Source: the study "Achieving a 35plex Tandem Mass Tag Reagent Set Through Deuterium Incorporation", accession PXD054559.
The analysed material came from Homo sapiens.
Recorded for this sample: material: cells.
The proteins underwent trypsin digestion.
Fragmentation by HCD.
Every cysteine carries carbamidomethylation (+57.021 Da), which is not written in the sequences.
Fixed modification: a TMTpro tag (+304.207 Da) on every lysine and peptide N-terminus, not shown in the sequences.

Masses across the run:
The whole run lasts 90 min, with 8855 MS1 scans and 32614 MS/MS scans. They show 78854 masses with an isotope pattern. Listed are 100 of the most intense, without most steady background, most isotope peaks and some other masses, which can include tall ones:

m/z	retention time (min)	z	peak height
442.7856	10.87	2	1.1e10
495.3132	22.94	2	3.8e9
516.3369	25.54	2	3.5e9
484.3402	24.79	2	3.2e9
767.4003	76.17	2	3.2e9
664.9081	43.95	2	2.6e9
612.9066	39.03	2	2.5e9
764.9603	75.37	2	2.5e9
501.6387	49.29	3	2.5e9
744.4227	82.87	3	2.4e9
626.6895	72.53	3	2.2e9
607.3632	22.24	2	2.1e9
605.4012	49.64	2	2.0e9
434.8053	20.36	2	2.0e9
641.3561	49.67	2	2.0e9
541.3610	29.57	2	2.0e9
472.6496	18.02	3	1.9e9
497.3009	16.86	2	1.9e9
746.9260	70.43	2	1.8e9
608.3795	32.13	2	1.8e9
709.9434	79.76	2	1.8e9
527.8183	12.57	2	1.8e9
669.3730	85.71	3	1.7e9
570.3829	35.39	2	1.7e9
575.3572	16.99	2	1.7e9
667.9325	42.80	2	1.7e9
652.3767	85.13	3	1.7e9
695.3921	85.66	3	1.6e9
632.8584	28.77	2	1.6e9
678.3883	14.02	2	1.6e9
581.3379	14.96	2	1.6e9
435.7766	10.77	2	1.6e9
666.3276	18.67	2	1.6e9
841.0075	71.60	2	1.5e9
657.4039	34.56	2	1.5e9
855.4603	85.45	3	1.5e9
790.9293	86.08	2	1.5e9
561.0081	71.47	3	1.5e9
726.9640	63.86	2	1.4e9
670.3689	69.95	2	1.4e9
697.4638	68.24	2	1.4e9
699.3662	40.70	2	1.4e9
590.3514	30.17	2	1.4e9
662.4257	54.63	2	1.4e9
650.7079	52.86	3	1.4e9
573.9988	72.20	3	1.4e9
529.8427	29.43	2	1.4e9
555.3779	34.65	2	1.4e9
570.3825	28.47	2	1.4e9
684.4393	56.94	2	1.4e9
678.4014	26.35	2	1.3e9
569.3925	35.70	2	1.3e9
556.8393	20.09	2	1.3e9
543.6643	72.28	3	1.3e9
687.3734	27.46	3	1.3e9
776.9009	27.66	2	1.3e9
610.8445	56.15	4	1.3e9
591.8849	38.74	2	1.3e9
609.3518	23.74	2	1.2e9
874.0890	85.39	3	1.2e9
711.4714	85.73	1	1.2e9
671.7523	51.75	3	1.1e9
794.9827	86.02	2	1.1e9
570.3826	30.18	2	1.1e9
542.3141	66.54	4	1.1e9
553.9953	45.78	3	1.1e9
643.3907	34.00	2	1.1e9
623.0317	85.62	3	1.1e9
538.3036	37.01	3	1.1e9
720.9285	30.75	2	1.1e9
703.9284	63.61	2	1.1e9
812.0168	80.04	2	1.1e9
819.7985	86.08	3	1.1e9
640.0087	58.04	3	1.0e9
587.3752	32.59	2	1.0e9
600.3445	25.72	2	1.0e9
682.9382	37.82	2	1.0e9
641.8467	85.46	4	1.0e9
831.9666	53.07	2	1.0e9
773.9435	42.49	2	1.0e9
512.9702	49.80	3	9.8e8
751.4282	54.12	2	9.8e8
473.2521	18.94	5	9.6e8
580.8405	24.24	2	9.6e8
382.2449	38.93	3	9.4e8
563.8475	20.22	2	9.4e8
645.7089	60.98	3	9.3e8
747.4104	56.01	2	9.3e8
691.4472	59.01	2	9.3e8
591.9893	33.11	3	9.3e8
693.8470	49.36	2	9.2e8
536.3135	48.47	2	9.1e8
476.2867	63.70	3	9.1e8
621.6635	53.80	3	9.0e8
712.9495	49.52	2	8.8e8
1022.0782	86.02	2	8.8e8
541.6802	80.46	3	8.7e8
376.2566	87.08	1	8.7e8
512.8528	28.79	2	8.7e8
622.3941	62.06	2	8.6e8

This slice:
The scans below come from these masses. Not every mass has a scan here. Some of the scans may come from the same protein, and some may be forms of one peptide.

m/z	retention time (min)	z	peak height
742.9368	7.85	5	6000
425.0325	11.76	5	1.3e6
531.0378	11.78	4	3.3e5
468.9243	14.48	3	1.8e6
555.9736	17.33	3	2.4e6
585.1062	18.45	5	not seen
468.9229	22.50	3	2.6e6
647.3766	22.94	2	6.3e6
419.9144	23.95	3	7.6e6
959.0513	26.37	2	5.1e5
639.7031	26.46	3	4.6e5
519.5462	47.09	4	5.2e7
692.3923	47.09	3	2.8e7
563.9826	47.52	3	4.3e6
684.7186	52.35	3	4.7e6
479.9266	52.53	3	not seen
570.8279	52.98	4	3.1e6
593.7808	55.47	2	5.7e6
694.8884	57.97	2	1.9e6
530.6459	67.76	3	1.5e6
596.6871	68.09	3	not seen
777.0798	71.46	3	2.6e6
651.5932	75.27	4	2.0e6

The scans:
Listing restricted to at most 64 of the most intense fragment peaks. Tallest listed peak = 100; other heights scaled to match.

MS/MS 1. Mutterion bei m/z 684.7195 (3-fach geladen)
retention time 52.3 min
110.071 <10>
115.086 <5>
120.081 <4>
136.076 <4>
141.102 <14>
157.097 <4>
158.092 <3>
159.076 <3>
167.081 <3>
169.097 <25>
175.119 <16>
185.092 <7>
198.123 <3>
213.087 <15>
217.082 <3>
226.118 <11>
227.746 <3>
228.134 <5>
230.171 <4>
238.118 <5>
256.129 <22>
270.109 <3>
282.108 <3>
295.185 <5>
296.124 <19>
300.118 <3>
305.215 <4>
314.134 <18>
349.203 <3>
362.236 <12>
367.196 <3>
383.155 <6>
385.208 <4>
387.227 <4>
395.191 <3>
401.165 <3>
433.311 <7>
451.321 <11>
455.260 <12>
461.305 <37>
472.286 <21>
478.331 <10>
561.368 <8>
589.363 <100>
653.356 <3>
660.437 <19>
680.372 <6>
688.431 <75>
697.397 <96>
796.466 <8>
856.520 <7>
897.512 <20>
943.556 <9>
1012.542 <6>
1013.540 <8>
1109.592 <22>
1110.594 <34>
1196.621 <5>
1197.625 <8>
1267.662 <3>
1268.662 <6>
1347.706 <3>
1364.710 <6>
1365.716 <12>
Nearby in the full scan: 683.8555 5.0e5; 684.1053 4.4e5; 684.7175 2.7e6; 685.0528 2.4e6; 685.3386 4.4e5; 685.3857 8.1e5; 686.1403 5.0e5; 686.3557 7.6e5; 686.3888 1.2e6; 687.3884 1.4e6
Ion assignments: 141.102 [PA-CO internal], 157.097 [SP-CO internal], 158.092 [y1-NH3], 159.076 [AS internal], 167.081 [SP-H2O internal], 169.097 [PA internal], 175.119 [y1], 185.092 [SP internal], 198.123 [PQ-CO internal], 213.087 [PD internal], 217.082 [DT internal], 226.118 [PQ internal], 228.134 [y4-NH3 2+], 238.118 [PAS-H2O internal], 256.129 [PAS internal], 282.108 [SPD-H2O internal], 296.124 [PDT-H2O internal], 300.118 [SPD internal], 305.215 [whole tag], 314.134 [PDT internal], 349.203 [y6 2+], 362.236 [b1], 401.165 [SPDT internal], 433.311 [a2], 455.260 [y4-NH3], 461.305 [b2], 472.286 [y4], 561.368 [a3], 589.363 [b3], 660.437 [a4], 680.372 [y6-NH3], 688.431 [b4], 697.397 [y6], 796.466 [y7], 856.520 [b6], 897.512 [y8], 943.556 [b7], 1012.542 [y9], 1109.592 [y10], 1196.621 [y11], 1267.662 [y12], 1364.710 [y13]
Best match: GVQVPASPDTVPQPSLR, probability 0.99
From: Protein Jade-3 (JADE3, Q92613)

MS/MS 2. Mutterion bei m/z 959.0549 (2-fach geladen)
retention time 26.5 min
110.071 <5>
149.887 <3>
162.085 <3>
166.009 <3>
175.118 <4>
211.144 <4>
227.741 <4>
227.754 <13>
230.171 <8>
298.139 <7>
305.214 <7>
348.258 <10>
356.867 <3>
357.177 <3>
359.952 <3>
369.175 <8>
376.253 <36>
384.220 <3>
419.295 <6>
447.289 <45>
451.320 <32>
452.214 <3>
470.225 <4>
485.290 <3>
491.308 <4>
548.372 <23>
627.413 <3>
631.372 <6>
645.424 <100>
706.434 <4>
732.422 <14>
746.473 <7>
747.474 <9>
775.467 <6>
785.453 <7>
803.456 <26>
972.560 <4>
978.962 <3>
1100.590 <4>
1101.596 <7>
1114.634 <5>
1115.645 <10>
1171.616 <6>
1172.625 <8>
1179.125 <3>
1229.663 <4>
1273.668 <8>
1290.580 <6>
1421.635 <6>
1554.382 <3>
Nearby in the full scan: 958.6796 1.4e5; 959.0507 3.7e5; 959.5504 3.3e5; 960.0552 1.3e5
Ion assignments: 298.139 [PAE internal], 305.214 [whole tag], 348.258 [a1], 357.177 [APST internal], 369.175 [APAE internal], 376.253 [b1], 419.295 [a2], 447.289 [b2], 451.320 [y1], 470.225 [PAEAT internal], 548.372 [y2], 627.413 [y3-H2O], 631.372 [b4], 645.424 [y3], 732.422 [b5], 746.473 [y4], 775.467 [a6], 785.453 [b6-H2O], 803.456 [b6], 1100.590 [b9], 1114.634 [y8]
Best match: AAPSTAPAEATPPK, probability 0.99
From: BAG family molecular chaperone regulator 3 (BAG3, O95817)

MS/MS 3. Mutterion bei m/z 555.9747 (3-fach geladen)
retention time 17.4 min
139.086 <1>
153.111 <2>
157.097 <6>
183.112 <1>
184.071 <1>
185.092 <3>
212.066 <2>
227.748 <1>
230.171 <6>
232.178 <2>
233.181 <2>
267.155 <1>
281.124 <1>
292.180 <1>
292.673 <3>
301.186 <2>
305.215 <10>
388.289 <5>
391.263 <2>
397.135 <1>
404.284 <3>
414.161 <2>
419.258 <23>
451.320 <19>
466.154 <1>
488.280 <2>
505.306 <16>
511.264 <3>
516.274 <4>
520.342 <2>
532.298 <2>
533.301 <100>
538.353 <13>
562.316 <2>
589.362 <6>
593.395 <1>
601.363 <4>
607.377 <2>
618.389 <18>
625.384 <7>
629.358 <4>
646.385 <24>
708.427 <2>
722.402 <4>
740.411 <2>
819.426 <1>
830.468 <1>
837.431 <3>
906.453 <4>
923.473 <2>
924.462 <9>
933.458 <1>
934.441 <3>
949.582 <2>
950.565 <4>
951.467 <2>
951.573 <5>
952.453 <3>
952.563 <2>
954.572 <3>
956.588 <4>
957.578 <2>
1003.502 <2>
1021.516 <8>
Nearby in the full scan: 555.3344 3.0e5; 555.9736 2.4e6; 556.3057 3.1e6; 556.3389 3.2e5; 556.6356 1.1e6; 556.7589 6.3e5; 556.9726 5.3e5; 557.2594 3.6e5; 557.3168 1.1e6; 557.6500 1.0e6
Ion assignments: none
Best match: not identified

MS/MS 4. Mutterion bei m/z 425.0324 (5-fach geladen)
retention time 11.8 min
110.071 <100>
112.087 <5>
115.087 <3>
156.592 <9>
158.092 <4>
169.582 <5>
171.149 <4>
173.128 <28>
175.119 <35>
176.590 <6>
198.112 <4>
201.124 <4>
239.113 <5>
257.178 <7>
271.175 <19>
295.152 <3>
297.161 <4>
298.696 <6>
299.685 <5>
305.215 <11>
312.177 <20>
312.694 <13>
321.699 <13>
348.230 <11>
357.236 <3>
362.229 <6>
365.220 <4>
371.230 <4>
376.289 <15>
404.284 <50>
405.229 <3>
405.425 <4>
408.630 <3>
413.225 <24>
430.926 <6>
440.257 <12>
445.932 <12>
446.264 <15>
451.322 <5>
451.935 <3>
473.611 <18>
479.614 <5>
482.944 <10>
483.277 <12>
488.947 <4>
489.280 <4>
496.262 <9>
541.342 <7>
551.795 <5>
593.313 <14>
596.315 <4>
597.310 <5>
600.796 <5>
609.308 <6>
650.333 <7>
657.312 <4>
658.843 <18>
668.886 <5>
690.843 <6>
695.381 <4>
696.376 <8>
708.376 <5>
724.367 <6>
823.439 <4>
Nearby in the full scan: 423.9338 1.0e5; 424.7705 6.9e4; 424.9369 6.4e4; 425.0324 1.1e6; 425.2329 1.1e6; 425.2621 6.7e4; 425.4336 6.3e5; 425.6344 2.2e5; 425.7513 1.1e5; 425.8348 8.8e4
Ion assignments: 110.071 [Imm-H], 112.087 [Imm-R-NH3], 156.592 [y2 2+], 158.092 [y1-NH3], 173.128 [TV-CO internal], 175.119 [y1], 198.112 [y3-H2O 2+], 201.124 [TV internal], 239.113 [HT internal], 271.175 [b2 2+], 295.152 [y2-NH3], 305.215 [whole tag], 312.177 [y2], 312.694 [b3-H2O 2+], 321.699 [b3 2+], 362.229 [b4-H2O 2+], 371.230 [b4 2+], 376.289 [a1], 404.284 [b1], 413.225 [y3], 446.264 [b9 3+], 488.947 [b10 3+], 489.280 [b10 3+ M+1], 496.262 [y4-CH4SO], 541.342 [b2], 593.313 [y5-CH4SO], 657.312 [y5], 658.843 [y11-CH4SO 2+], 668.886 [b9 2+], 690.843 [y11 2+]
Best match: VHTVVDRPQQPM(+15.99)THR, probability 0.99
From: BAG family molecular chaperone regulator 3 (BAG3, O95817)

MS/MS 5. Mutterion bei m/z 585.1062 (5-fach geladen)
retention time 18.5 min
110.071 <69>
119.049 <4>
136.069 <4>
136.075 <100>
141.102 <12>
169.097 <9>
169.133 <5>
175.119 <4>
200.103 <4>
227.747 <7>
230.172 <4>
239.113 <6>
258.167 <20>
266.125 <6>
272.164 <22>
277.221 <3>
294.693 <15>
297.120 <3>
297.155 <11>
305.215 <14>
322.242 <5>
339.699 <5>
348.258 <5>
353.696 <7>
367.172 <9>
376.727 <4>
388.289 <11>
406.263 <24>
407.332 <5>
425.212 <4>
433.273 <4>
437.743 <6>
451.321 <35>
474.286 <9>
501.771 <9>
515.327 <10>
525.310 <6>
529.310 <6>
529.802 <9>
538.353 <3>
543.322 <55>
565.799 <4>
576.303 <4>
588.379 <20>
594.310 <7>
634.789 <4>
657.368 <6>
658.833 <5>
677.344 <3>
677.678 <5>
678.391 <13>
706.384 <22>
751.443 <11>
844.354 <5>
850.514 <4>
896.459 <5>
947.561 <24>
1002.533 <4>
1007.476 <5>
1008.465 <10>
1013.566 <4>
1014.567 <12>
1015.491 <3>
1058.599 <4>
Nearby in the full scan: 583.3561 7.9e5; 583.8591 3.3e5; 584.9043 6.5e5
Ion assignments: 110.071 [Imm-H], 136.075 [Imm-Y], 141.102 [PA-CO internal], 169.097 [PA internal], 200.103 [AQ internal], 239.113 [TH internal], 266.125 [HQ internal], 272.164 [b2 2+], 294.693 [y2 2+], 297.155 [PAQ internal], 305.215 [whole tag], 353.696 [b3 2+], 367.172 [QTH internal], 406.263 [b1], 425.212 [PAQQ internal], 437.743 [b5 2+], 451.321 [y1], 474.286 [y5 2+], 501.771 [b6 2+], 515.327 [a2], 525.310 [b2-H2O], 529.802 [y6-NH3 2+], 543.322 [b2], 565.799 [b7 2+], 588.379 [y2], 594.310 [b8 2+], 657.368 [y8 2+], 658.833 [b9 2+], 678.391 [a3], 706.384 [b3], 751.443 [y3], 850.514 [y4], 947.561 [y5], 1002.533 [b6], 1058.599 [y6-NH3]
Best match: THYPAQQGEYQTHQPVYHK with an M+1 precursor, probability 0.98
From: BAG family molecular chaperone regulator 3 (BAG3, O95817)

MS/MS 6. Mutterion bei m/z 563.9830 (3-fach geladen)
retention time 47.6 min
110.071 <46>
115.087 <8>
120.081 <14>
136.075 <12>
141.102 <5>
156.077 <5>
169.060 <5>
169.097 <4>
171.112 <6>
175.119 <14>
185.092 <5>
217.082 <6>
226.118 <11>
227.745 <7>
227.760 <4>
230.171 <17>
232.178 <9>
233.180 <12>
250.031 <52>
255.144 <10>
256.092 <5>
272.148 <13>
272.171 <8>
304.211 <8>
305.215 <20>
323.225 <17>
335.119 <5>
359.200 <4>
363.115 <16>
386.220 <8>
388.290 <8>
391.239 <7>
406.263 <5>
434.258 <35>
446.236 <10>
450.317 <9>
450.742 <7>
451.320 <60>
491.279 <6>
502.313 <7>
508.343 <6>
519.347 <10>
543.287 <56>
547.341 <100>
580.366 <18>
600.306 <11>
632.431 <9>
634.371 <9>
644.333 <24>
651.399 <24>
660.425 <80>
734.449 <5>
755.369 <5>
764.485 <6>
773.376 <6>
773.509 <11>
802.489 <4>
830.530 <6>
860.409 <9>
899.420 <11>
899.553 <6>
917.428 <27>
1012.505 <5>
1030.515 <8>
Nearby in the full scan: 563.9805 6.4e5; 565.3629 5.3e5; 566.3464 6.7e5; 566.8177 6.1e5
Ion assignments: 171.112 [LG internal], 175.119 [y1], 185.092 [PS internal], 217.082 [SE internal], 255.144 [y2-NH3], 272.148 [y5 2+], 272.171 [y2], 305.215 [whole tag], 359.200 [y3], 406.263 [a1], 434.258 [b1], 446.236 [y4], 519.347 [a2], 543.287 [y5], 547.341 [b2], 632.431 [a3], 644.333 [y6], 660.425 [b3], 755.369 [y7-H2O], 773.376 [y7], 773.509 [b4], 830.530 [b5], 860.409 [y8], 899.420 [y9-H2O], 899.553 [b6-H2O], 917.428 [y9], 1012.505 [y10-H2O], 1030.515 [y10]
Best match: ELILGSETPSSPR, probability 0.99
From: Adrenocortical dysplasia protein homolog (ACD, Q96AP0)

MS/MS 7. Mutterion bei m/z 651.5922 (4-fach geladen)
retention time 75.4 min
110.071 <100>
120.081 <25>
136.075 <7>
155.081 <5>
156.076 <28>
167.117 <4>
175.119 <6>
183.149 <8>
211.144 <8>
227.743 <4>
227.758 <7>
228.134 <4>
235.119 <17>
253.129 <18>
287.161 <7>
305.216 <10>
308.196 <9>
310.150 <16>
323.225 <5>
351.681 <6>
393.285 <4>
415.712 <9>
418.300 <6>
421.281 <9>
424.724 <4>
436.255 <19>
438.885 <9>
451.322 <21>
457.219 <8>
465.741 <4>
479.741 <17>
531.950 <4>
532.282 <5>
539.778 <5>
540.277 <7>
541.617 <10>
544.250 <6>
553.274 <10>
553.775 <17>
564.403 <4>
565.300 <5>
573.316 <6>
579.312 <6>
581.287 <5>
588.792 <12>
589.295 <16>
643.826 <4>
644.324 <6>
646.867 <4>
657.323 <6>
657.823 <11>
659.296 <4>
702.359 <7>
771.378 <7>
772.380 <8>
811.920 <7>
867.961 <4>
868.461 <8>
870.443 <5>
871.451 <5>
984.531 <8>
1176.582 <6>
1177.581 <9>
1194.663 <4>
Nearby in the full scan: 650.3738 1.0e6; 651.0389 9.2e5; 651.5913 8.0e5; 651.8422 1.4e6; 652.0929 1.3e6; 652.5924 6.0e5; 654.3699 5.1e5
Ion assignments: 110.071 [Imm-H], 120.081 [Imm-F], 155.081 [GP internal], 156.076 [y1], 183.149 [PL-CO internal], 211.144 [PL internal], 228.134 [LN internal], 235.119 [y2-H2O], 253.129 [y2], 287.161 [b2 2+], 305.216 [whole tag], 308.196 [PPL internal], 310.150 [y3], 351.681 [b3 2+], 415.712 [b4 2+], 421.281 [PPLL internal], 436.255 [b1], 457.219 [y4], 479.741 [b5 2+], 544.250 [y5], 553.274 [b6 2+], 573.316 [b2], 588.792 [b7 2+], 589.295 [b7 2+ M+1], 657.323 [b8 2+], 702.359 [b3], 771.378 [y7], 870.443 [y8], 871.451 [y8 M+1], 1176.582 [b7]
Best match: MHEQQFAHPPLLVLNSFGPH, probability 0.99
From: Suppressor of SWI4 1 homolog (PPAN, Q9NQ55)

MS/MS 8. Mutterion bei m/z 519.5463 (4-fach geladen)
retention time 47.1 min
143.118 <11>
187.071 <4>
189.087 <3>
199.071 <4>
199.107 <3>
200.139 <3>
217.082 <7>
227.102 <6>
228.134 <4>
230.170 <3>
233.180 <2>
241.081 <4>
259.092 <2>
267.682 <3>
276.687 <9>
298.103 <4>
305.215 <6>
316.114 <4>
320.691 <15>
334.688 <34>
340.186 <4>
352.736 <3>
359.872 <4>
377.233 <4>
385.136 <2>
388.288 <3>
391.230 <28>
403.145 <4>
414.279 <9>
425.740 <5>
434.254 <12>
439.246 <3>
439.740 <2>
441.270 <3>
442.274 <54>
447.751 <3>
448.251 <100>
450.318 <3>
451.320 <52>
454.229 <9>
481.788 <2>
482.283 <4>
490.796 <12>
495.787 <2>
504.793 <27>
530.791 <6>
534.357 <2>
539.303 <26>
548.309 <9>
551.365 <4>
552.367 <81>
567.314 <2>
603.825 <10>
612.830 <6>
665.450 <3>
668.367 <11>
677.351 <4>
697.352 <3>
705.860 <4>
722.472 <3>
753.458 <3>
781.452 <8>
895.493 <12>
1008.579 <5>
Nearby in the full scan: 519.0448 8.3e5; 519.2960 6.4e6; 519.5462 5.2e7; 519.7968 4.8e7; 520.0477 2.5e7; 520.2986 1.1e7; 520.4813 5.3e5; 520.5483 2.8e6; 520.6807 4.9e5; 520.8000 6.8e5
Ion assignments: 187.071 [EG internal], 189.087 [SE-CO internal], 199.071 [SE-H2O internal], 199.107 [PE-CO internal], 200.139 [LN-CO internal], 217.082 [SE internal], 227.102 [PE internal], 228.134 [LN internal], 241.081 [EE-H2O internal], 259.092 [EE internal], 267.682 [y2-H2O 2+], 276.687 [y2 2+], 298.103 [EEG-H2O internal], 305.215 [whole tag], 316.114 [EEG internal], 334.688 [b3 2+], 340.186 [PEL internal], 352.736 [y4-H2O 2+], 391.230 [b4 2+], 403.145 [SEEG internal], 414.279 [a1], 439.246 [b5-H2O 2+], 439.740 [b5-NH3 2+], 442.274 [b1], 448.251 [b5 2+], 451.320 [y1], 454.229 [PELN internal], 495.787 [b6-H2O 2+], 504.793 [b6 2+], 534.357 [y2-H2O], 539.303 [b7-H2O 2+], 548.309 [b7 2+], 552.367 [y2], 567.314 [PELNI internal], 603.825 [b8-H2O 2+], 612.830 [b8 2+], 665.450 [y3], 668.367 [b3], 677.351 [b9 2+], 697.352 [b10-NH3 2+], 705.860 [b10 2+], 722.472 [y4], 753.458 [a4], 781.452 [b4], 895.493 [b5], 1008.579 [b6]
Best match: HPELNISEEGITK, probability 0.99
From: Nucleolar transcription factor 1 (UBTF, P17480)

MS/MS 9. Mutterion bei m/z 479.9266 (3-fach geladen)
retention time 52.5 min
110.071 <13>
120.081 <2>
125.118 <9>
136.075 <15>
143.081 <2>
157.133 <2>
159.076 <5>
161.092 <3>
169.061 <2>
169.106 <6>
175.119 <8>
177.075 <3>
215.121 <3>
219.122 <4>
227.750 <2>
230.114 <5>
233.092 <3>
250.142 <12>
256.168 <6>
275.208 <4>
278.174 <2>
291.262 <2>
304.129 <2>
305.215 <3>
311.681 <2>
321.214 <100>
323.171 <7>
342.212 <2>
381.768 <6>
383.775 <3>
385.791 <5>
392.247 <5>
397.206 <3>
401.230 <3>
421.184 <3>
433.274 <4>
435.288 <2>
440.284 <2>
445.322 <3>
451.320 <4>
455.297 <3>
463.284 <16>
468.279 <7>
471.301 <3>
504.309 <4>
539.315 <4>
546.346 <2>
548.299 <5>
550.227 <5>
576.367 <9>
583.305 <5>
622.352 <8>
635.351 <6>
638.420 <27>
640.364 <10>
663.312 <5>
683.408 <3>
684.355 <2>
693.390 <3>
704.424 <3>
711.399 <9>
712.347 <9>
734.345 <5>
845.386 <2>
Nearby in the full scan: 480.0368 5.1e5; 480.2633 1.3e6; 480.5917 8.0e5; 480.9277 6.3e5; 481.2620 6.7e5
Ion assignments: 175.119 [y1], 305.215 [whole tag], 392.247 [b1], 421.184 [y3], 435.288 [a2], 463.284 [b2], 550.227 [y4], 576.367 [b3], 663.312 [y5], 704.424 [b4], 734.345 [y6], 845.386 [y7-NH3]
Best match: SALQALEMDR, probability 0.90
From: Spliceosome associated factor 3, U4/U6 recycling protein (SART3, Q15020)

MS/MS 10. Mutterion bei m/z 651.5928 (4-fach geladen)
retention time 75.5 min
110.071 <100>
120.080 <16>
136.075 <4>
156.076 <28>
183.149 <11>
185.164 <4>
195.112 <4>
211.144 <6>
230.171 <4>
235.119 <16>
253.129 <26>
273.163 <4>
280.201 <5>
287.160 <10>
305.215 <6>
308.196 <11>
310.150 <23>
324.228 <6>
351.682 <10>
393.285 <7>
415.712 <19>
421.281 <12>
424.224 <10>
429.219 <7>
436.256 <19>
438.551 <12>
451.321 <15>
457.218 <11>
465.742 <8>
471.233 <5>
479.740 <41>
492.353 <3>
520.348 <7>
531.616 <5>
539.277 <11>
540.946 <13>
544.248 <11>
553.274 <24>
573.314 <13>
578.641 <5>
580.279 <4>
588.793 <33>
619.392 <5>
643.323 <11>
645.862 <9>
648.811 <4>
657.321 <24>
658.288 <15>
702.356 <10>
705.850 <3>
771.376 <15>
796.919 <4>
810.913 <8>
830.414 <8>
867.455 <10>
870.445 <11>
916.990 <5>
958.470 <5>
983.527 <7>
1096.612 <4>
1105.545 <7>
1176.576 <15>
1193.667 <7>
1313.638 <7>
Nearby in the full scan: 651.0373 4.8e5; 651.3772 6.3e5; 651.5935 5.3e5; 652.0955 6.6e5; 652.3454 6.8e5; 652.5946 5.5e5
Same precursor as scan 7 and at about the same time. Shared peaks include that scan's b8 2+, y1, y2, y3, y4, y5, y7 and y8.
Ion assignments: 110.071 [Imm-H], 120.080 [Imm-F], 156.076 [y1], 183.149 [PL-CO internal], 195.112 [PP internal], 211.144 [PL internal], 235.119 [y2-H2O], 253.129 [y2], 287.160 [b2 2+], 305.215 [whole tag], 308.196 [PPL internal], 310.150 [y3], 324.228 [PLL internal], 351.682 [b3 2+], 415.712 [b4 2+], 421.281 [PPLL internal], 436.256 [b1], 438.551 [b8 3+], 457.218 [y4], 479.740 [b5 2+], 520.348 [PPLLV internal], 540.946 [b11 3+], 544.248 [y5], 553.274 [b6 2+], 573.314 [b2], 578.641 [b12 3+], 580.279 [b7-NH3 2+], 588.793 [b7 2+], 645.862 [y12 2+], 648.811 [b8-NH3 2+], 657.321 [b8 2+], 658.288 [y6], 702.356 [b3], 705.850 [b9 2+], 771.376 [y7], 810.913 [b11 2+], 830.414 [b4], 867.455 [b12 2+], 870.445 [y8], 916.990 [b13 2+], 958.470 [b5], 983.527 [y9], 1096.612 [y10], 1105.545 [b6], 1176.576 [b7], 1193.667 [y11], 1313.638 [b8]
Best match: MHEQQFAHPPLLVLNSFGPH, probability 0.99
From: Suppressor of SWI4 1 homolog (PPAN, Q9NQ55)

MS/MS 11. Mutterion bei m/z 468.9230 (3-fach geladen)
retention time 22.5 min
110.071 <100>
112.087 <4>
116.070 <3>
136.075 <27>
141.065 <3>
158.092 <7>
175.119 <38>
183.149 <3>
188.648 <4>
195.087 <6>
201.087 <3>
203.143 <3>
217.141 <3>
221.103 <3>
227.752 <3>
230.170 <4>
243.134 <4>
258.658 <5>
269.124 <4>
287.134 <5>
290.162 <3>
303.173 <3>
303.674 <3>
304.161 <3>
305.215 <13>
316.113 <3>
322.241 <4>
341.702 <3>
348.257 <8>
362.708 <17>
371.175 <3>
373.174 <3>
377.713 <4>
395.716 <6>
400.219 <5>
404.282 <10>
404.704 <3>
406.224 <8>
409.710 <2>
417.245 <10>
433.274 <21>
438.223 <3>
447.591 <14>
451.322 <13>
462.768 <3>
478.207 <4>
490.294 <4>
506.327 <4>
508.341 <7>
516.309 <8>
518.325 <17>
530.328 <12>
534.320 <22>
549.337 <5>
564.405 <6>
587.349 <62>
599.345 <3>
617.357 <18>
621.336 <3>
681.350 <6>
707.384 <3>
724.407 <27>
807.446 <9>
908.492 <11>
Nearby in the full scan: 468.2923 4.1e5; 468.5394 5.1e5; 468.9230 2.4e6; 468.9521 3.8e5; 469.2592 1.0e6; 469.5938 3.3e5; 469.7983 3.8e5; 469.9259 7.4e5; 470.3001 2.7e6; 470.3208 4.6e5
Ion assignments: 110.071 [Imm-H], 112.087 [Imm-R-NH3], 158.092 [y1-NH3], 175.119 [y1], 195.087 [HG internal], 243.134 [LE internal], 287.134 [y2-NH3], 304.161 [y2], 305.215 [whole tag], 362.708 [y6 2+], 400.219 [y3-NH3], 409.710 [b4 2+], 417.245 [y3], 433.274 [b1], 438.223 [b5 2+], 447.591 [precursor-CH4SO 3+], 506.327 [a2], 516.309 [b2-H2O], 530.328 [y4], 534.320 [b2], 587.349 [y5], 617.357 [b3-CH4SO], 681.350 [b3], 707.384 [y6-NH3], 724.407 [y6], 807.446 [y7-CH4SO], 908.492 [y8-CH4SO]
Best match: QTM(+15.99)HGILER, probability 0.99
From: Fructose-2,6-bisphosphatase TIGAR (TIGAR, Q9NQ88)

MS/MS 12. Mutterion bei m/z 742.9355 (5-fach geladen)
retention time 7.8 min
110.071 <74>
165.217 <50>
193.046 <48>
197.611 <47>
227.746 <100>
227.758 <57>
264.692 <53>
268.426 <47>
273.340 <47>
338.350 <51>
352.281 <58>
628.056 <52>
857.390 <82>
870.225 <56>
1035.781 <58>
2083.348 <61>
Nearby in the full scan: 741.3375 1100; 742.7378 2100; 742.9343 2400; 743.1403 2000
Ion assignments: none
Best match: none found

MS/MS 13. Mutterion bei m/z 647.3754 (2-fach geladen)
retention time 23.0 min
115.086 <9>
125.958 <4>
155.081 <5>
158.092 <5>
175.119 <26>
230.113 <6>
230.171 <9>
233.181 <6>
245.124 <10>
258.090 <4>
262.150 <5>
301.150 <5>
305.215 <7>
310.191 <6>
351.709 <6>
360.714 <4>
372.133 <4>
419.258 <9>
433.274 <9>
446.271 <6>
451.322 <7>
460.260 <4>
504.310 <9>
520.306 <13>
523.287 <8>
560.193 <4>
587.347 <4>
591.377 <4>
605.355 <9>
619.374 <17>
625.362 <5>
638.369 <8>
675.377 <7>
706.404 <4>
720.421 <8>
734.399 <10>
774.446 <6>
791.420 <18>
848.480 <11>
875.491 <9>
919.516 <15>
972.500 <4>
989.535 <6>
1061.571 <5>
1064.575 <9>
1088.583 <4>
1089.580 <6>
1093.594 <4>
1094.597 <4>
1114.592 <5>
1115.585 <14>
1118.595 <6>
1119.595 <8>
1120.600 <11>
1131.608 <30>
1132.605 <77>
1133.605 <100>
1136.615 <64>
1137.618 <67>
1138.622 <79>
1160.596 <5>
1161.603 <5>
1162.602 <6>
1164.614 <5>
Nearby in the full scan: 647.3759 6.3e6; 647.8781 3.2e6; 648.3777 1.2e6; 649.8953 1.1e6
Ion assignments: 158.092 [y1-NH3], 175.119 [y1], 245.124 [y2-NH3], 262.150 [y2], 305.215 [whole tag], 419.258 [b1], 446.271 [y4], 520.306 [b2], 591.377 [a3], 619.374 [b3], 638.369 [precursor-H2O 2+], 675.377 [y6], 720.421 [b4], 774.446 [y7], 848.480 [b5], 875.491 [y8], 919.516 [b6]
Best match: NTVTQALSR, probability 0.99
From: Cortactin-binding protein 2 (CTTNBP2, Q8WZ74)

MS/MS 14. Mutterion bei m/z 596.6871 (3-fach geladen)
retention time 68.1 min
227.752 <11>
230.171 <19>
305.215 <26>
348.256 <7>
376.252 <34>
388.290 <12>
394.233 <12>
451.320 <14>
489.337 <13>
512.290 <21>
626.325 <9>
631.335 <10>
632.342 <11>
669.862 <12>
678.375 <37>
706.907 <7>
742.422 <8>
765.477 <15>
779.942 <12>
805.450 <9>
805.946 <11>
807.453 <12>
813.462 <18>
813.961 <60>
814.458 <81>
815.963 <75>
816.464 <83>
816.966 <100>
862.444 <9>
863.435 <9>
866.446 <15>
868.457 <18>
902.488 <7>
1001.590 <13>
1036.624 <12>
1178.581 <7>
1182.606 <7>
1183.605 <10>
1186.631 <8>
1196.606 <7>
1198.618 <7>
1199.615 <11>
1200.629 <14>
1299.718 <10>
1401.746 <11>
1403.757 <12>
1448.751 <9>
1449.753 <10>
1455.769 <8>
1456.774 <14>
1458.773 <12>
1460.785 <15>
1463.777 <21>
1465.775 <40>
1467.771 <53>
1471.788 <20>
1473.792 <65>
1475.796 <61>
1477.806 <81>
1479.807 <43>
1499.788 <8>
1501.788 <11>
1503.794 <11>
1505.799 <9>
Ion assignments: 305.215 [whole tag], 348.256 [a1], 376.252 [b1], 451.320 [y1], 489.337 [b2], 706.907 [y10 2+], 765.477 [y4], 902.488 [y5], 1186.631 [y8], 1299.718 [y9]
Best match: AILNGIDSINK, carrying a sodium ion in place of a proton (+21.982 Da) at an undetermined site, probability 0.40
From: Structural maintenance of chromosomes protein 3 (SMC3, Q9UQE7), if the peptide is right

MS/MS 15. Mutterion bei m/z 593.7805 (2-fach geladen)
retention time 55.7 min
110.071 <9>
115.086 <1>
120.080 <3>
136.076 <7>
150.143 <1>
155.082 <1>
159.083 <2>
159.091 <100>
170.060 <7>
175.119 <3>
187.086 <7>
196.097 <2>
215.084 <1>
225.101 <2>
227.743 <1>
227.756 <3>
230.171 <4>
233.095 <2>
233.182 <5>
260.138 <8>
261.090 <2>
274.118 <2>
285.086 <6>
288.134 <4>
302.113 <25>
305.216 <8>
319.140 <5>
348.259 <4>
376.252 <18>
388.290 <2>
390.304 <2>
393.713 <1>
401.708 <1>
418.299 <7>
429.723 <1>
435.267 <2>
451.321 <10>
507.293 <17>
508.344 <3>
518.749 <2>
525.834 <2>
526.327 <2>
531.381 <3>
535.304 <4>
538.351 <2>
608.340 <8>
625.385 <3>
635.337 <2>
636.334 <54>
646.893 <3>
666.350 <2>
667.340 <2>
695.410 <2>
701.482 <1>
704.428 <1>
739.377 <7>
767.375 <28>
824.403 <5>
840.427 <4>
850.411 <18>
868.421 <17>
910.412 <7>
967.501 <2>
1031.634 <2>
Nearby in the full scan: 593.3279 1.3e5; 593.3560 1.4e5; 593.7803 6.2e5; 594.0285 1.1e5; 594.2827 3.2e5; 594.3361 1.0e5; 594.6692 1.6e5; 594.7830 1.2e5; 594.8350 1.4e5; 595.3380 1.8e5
Ion assignments: 159.091 [Imm-W], 215.084 [MT-H2O internal], 233.095 [MT internal], 260.138 [TW-CO internal], 261.090 [ME internal], 288.134 [TW internal], 302.113 [y2-NH3], 305.216 [whole tag], 319.140 [y2], 348.259 [a1], 376.252 [b1], 507.293 [b2], 608.340 [a3], 636.334 [b3], 739.377 [a4], 767.375 [b4], 840.427 [a5], 850.411 [b5-H2O], 868.421 [b5]
Best match: AMEMTWN, probability 0.90
From: Nucleolar transcription factor 1 (UBTF, P17480)

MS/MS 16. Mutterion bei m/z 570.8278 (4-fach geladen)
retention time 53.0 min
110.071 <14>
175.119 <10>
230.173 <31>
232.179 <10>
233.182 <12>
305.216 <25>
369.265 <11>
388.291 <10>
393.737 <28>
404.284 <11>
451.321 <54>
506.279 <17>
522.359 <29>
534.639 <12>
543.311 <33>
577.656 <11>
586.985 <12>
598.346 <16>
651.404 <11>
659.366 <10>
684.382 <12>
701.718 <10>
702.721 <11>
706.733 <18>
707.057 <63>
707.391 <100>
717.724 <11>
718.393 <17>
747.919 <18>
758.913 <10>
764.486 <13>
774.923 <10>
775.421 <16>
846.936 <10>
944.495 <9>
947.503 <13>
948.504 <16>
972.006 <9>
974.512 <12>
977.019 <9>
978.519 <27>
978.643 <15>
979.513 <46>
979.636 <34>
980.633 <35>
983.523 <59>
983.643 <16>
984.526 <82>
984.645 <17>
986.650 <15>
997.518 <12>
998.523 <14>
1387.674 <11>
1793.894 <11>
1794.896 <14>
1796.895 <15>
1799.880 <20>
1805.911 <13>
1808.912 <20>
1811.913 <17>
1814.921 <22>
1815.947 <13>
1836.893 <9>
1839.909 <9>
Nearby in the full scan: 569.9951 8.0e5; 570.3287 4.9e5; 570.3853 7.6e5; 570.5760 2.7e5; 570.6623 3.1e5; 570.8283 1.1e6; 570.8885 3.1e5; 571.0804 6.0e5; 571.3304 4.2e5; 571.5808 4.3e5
Ion assignments: 305.216 [whole tag], 369.265 [b1 2+], 451.321 [y1], 522.359 [y2], 543.311 [y7 2+], 598.346 [b5 2+], 651.404 [y3], 758.913 [b8 2+], 764.486 [y4]
Best match: KAEEELGELEAK, carrying a sodium ion in place of a proton (+21.982 Da) at an undetermined site, probability 0.40
From: Structural maintenance of chromosomes protein 3 (SMC3, Q9UQE7), if the peptide is right

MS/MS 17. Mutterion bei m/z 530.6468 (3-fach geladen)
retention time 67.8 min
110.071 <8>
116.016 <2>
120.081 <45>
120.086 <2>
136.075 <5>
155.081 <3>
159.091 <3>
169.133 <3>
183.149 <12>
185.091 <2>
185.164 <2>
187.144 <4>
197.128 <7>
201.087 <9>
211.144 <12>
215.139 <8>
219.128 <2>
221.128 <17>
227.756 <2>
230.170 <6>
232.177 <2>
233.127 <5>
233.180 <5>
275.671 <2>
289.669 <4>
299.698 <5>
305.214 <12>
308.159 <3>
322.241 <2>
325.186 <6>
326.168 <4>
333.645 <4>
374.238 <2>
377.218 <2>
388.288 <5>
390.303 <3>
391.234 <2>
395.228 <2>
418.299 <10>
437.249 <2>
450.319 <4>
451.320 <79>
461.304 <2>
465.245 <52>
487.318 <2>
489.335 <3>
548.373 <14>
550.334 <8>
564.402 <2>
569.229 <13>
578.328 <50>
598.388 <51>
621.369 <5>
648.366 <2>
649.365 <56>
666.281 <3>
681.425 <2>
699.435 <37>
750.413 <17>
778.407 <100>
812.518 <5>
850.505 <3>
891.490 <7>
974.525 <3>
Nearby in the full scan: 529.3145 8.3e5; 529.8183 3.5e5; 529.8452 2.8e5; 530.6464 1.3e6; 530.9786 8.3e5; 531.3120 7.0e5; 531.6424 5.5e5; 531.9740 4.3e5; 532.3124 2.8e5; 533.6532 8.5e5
Ion assignments: 120.081 [Imm-F], 187.144 [IT-CO internal], 197.128 [IT-H2O internal], 201.087 [AE internal], 215.139 [IT internal], 299.698 [y2 2+], 305.214 [whole tag], 437.249 [a1], 451.320 [y1], 465.245 [b1], 550.334 [a2], 578.328 [b2], 598.388 [y2], 621.369 [a3], 649.365 [b3], 681.425 [y3-H2O], 699.435 [y3], 750.413 [a4], 778.407 [b4], 812.518 [y4], 891.490 [b5], 974.525 [b6-H2O]
Best match: CLAEITFK, probability 0.99
From: Splicing factor YJU2 (YJU2, Q9BW85)

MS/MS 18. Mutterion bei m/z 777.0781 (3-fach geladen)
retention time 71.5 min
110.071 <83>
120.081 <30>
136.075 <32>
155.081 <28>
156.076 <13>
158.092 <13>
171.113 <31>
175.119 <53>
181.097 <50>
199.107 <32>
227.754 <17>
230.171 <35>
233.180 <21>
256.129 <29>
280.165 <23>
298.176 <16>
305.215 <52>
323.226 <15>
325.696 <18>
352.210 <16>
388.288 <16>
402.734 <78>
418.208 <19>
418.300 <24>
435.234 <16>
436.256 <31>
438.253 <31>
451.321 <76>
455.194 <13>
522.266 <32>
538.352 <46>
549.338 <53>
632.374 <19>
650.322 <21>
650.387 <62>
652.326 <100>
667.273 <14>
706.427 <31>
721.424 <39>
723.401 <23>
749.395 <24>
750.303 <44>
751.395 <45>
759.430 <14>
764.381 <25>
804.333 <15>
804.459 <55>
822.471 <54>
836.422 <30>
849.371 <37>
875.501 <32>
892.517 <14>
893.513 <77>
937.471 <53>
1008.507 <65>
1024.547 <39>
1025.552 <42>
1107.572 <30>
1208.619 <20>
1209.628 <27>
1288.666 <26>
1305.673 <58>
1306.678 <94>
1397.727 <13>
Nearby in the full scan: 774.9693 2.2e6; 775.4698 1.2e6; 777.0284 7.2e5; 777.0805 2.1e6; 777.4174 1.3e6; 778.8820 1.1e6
Ion assignments: 136.075 [Imm-Y], 158.092 [y1-NH3], 171.113 [VA internal], 175.119 [y1], 181.097 [PT-H2O internal], 199.107 [PT internal], 280.165 [PTV-H2O internal], 298.176 [PTV internal], 305.215 [whole tag], 418.208 [y3-NH3], 435.234 [y3], 436.256 [b1], 522.266 [y4], 549.338 [b2], 632.374 [b3-H2O], 650.322 [y5], 650.387 [b3], 721.424 [b4], 749.395 [y6], 804.459 [b5-H2O], 822.471 [b5], 836.422 [y7], 875.501 [b6-H2O], 893.513 [b6], 937.471 [y8], 1008.507 [y9], 1024.547 [b7], 1025.552 [b7 M+1], 1107.572 [y10], 1208.619 [y11], 1209.628 [y11 M+1], 1288.666 [y12-NH3], 1305.673 [y12]
Best match: MLTATAMPTVATSVQSPYR, probability 0.99
From: Ubiquitin carboxyl-terminal hydrolase 24 (USP24, Q9UPU5)

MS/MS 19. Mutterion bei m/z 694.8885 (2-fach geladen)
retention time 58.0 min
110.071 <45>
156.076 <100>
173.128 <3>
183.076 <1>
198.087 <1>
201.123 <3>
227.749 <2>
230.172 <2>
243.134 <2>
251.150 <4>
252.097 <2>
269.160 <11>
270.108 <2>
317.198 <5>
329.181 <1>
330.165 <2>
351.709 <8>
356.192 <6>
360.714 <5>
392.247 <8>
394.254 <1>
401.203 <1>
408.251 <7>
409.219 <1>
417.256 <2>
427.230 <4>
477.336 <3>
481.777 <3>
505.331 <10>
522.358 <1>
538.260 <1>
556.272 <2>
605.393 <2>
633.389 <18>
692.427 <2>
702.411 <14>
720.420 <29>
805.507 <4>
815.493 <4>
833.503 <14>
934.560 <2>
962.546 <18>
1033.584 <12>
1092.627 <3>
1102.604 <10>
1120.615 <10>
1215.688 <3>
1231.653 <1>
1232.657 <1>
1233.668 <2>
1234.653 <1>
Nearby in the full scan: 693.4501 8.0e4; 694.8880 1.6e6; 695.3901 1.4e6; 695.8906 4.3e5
Ion assignments: 110.071 [Imm-H], 156.076 [y1], 173.128 [SL-CO internal], 201.123 [SL internal], 243.134 [LE internal], 251.150 [y2-H2O], 269.160 [y2], 329.181 [LQS internal], 330.165 [SLE internal], 356.192 [y3], 392.247 [b1], 401.203 [SLEA internal], 409.219 [y4-H2O], 427.230 [y4], 477.336 [a2], 505.331 [b2], 538.260 [y5-H2O], 556.272 [y5], 605.393 [a3], 633.389 [b3], 692.427 [a4], 702.411 [b4-H2O], 720.420 [b4], 805.507 [a5], 815.493 [b5-H2O], 833.503 [b5], 962.546 [b6], 1033.584 [b7], 1092.627 [a8], 1102.604 [b8-H2O], 1120.615 [b8], 1215.688 [b9-H2O]
Best match: SLQSLEASLH, probability 0.99
From: Structural maintenance of chromosomes protein 3 (SMC3, Q9UQE7)

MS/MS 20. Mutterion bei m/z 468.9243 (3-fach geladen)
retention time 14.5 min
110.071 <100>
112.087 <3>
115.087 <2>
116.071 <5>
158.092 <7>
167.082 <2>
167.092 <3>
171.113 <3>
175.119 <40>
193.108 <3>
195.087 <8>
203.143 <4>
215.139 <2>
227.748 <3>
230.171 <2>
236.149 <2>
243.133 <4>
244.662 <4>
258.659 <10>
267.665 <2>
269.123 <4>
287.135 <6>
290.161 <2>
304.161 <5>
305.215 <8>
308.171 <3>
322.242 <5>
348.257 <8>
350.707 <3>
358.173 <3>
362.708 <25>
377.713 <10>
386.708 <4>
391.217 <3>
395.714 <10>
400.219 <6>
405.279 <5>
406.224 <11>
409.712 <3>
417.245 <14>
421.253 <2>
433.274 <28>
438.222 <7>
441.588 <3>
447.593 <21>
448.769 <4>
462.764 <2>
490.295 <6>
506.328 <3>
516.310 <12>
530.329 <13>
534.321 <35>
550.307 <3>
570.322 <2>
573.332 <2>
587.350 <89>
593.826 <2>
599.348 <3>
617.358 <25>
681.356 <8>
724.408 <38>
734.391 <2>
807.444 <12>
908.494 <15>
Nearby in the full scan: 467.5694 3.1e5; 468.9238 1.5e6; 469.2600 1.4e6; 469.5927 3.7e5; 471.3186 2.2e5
The same precursor as scan 11, but 8 min earlier. Recurring here: that scan's b5 2+, y1, y2, y3, y4, y5, y6 and y6 2+.
Ion assignments: 110.071 [Imm-H], 112.087 [Imm-R-NH3], 158.092 [y1-NH3], 167.092 [HG-CO internal], 171.113 [GI internal], 175.119 [y1], 195.087 [HG internal], 215.139 [LE-CO internal], 243.133 [LE internal], 287.135 [y2-NH3], 304.161 [y2], 305.215 [whole tag], 308.171 [HGI internal], 362.708 [y6 2+], 400.219 [y3-NH3], 405.279 [a1], 409.712 [b4 2+], 417.245 [y3], 421.253 [HGIL internal], 433.274 [b1], 438.222 [b5 2+], 447.593 [precursor-CH4SO 3+], 506.328 [a2], 516.310 [b2-H2O], 530.329 [y4], 534.321 [b2], 570.322 [y5-NH3], 587.350 [y5], 617.358 [b3-CH4SO], 681.356 [b3], 724.408 [y6], 807.444 [y7-CH4SO], 908.494 [y8-CH4SO]
Best match: QTM(+15.99)HGILER, probability 0.99
From: Fructose-2,6-bisphosphatase TIGAR (TIGAR, Q9NQ88)

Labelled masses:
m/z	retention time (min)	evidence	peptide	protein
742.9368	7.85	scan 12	unknown	-
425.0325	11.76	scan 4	VHTVVDRPQQPM(+15.99)THR	BAG3
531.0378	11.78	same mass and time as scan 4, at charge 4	VHTVVDRPQQPM(+15.99)THR	BAG3
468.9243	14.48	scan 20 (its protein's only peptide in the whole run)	QTM(+15.99)HGILER	TIGAR (rests on one peptide)
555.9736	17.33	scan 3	unknown	-
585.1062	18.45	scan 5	THYPAQQGEYQTHQPVYHK with an M+1 precursor	BAG3
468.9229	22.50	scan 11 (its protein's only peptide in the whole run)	QTM(+15.99)HGILER	TIGAR (rests on one peptide)
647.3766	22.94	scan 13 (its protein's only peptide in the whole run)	NTVTQALSR	CTTNBP2 (rests on one peptide)
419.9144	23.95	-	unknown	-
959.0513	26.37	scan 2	AAPSTAPAEATPPK	BAG3
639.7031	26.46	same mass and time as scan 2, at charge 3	AAPSTAPAEATPPK	BAG3
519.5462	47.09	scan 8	HPELNISEEGITK	UBTF
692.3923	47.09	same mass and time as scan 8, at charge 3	HPELNISEEGITK	UBTF
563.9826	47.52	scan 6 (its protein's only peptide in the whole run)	ELILGSETPSSPR	ACD (rests on one peptide)
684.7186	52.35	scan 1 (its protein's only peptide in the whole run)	GVQVPASPDTVPQPSLR	JADE3 (rests on one peptide)
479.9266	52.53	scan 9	SALQALEMDR	SART3
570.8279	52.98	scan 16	KAEEELGELEAK with a sodium ion in place of a proton (+21.982 Da); the site is not settled (only a guess)	SMC3, if the peptide is right
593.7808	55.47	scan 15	AMEMTWN	UBTF
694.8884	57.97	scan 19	SLQSLEASLH	SMC3
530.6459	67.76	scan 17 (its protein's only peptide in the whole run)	CLAEITFK	YJU2 (rests on one peptide)
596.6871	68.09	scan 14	AILNGIDSINK and a sodium ion in place of a proton (+21.982 Da), position not fixed by the fragments (only a guess)	SMC3, if the peptide is right
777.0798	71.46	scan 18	MLTATAMPTVATSVQSPYR	USP24
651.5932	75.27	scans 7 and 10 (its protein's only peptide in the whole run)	MHEQQFAHPPLLVLNSFGPH	PPAN (rests on one peptide)

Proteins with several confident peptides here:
- Scans 2, 4 and 5: 3 peptides of BAG family molecular chaperone regulator 3 (BAG3, O95817). These scans cover residues 231-249, 295-309 and 396-409 of its 575 residues.
- Scans 8 and 15: 2 peptides of Nucleolar transcription factor 1 (UBTF, P17480). These scans cover residues 267-279 and 514-520 of its 764 residues.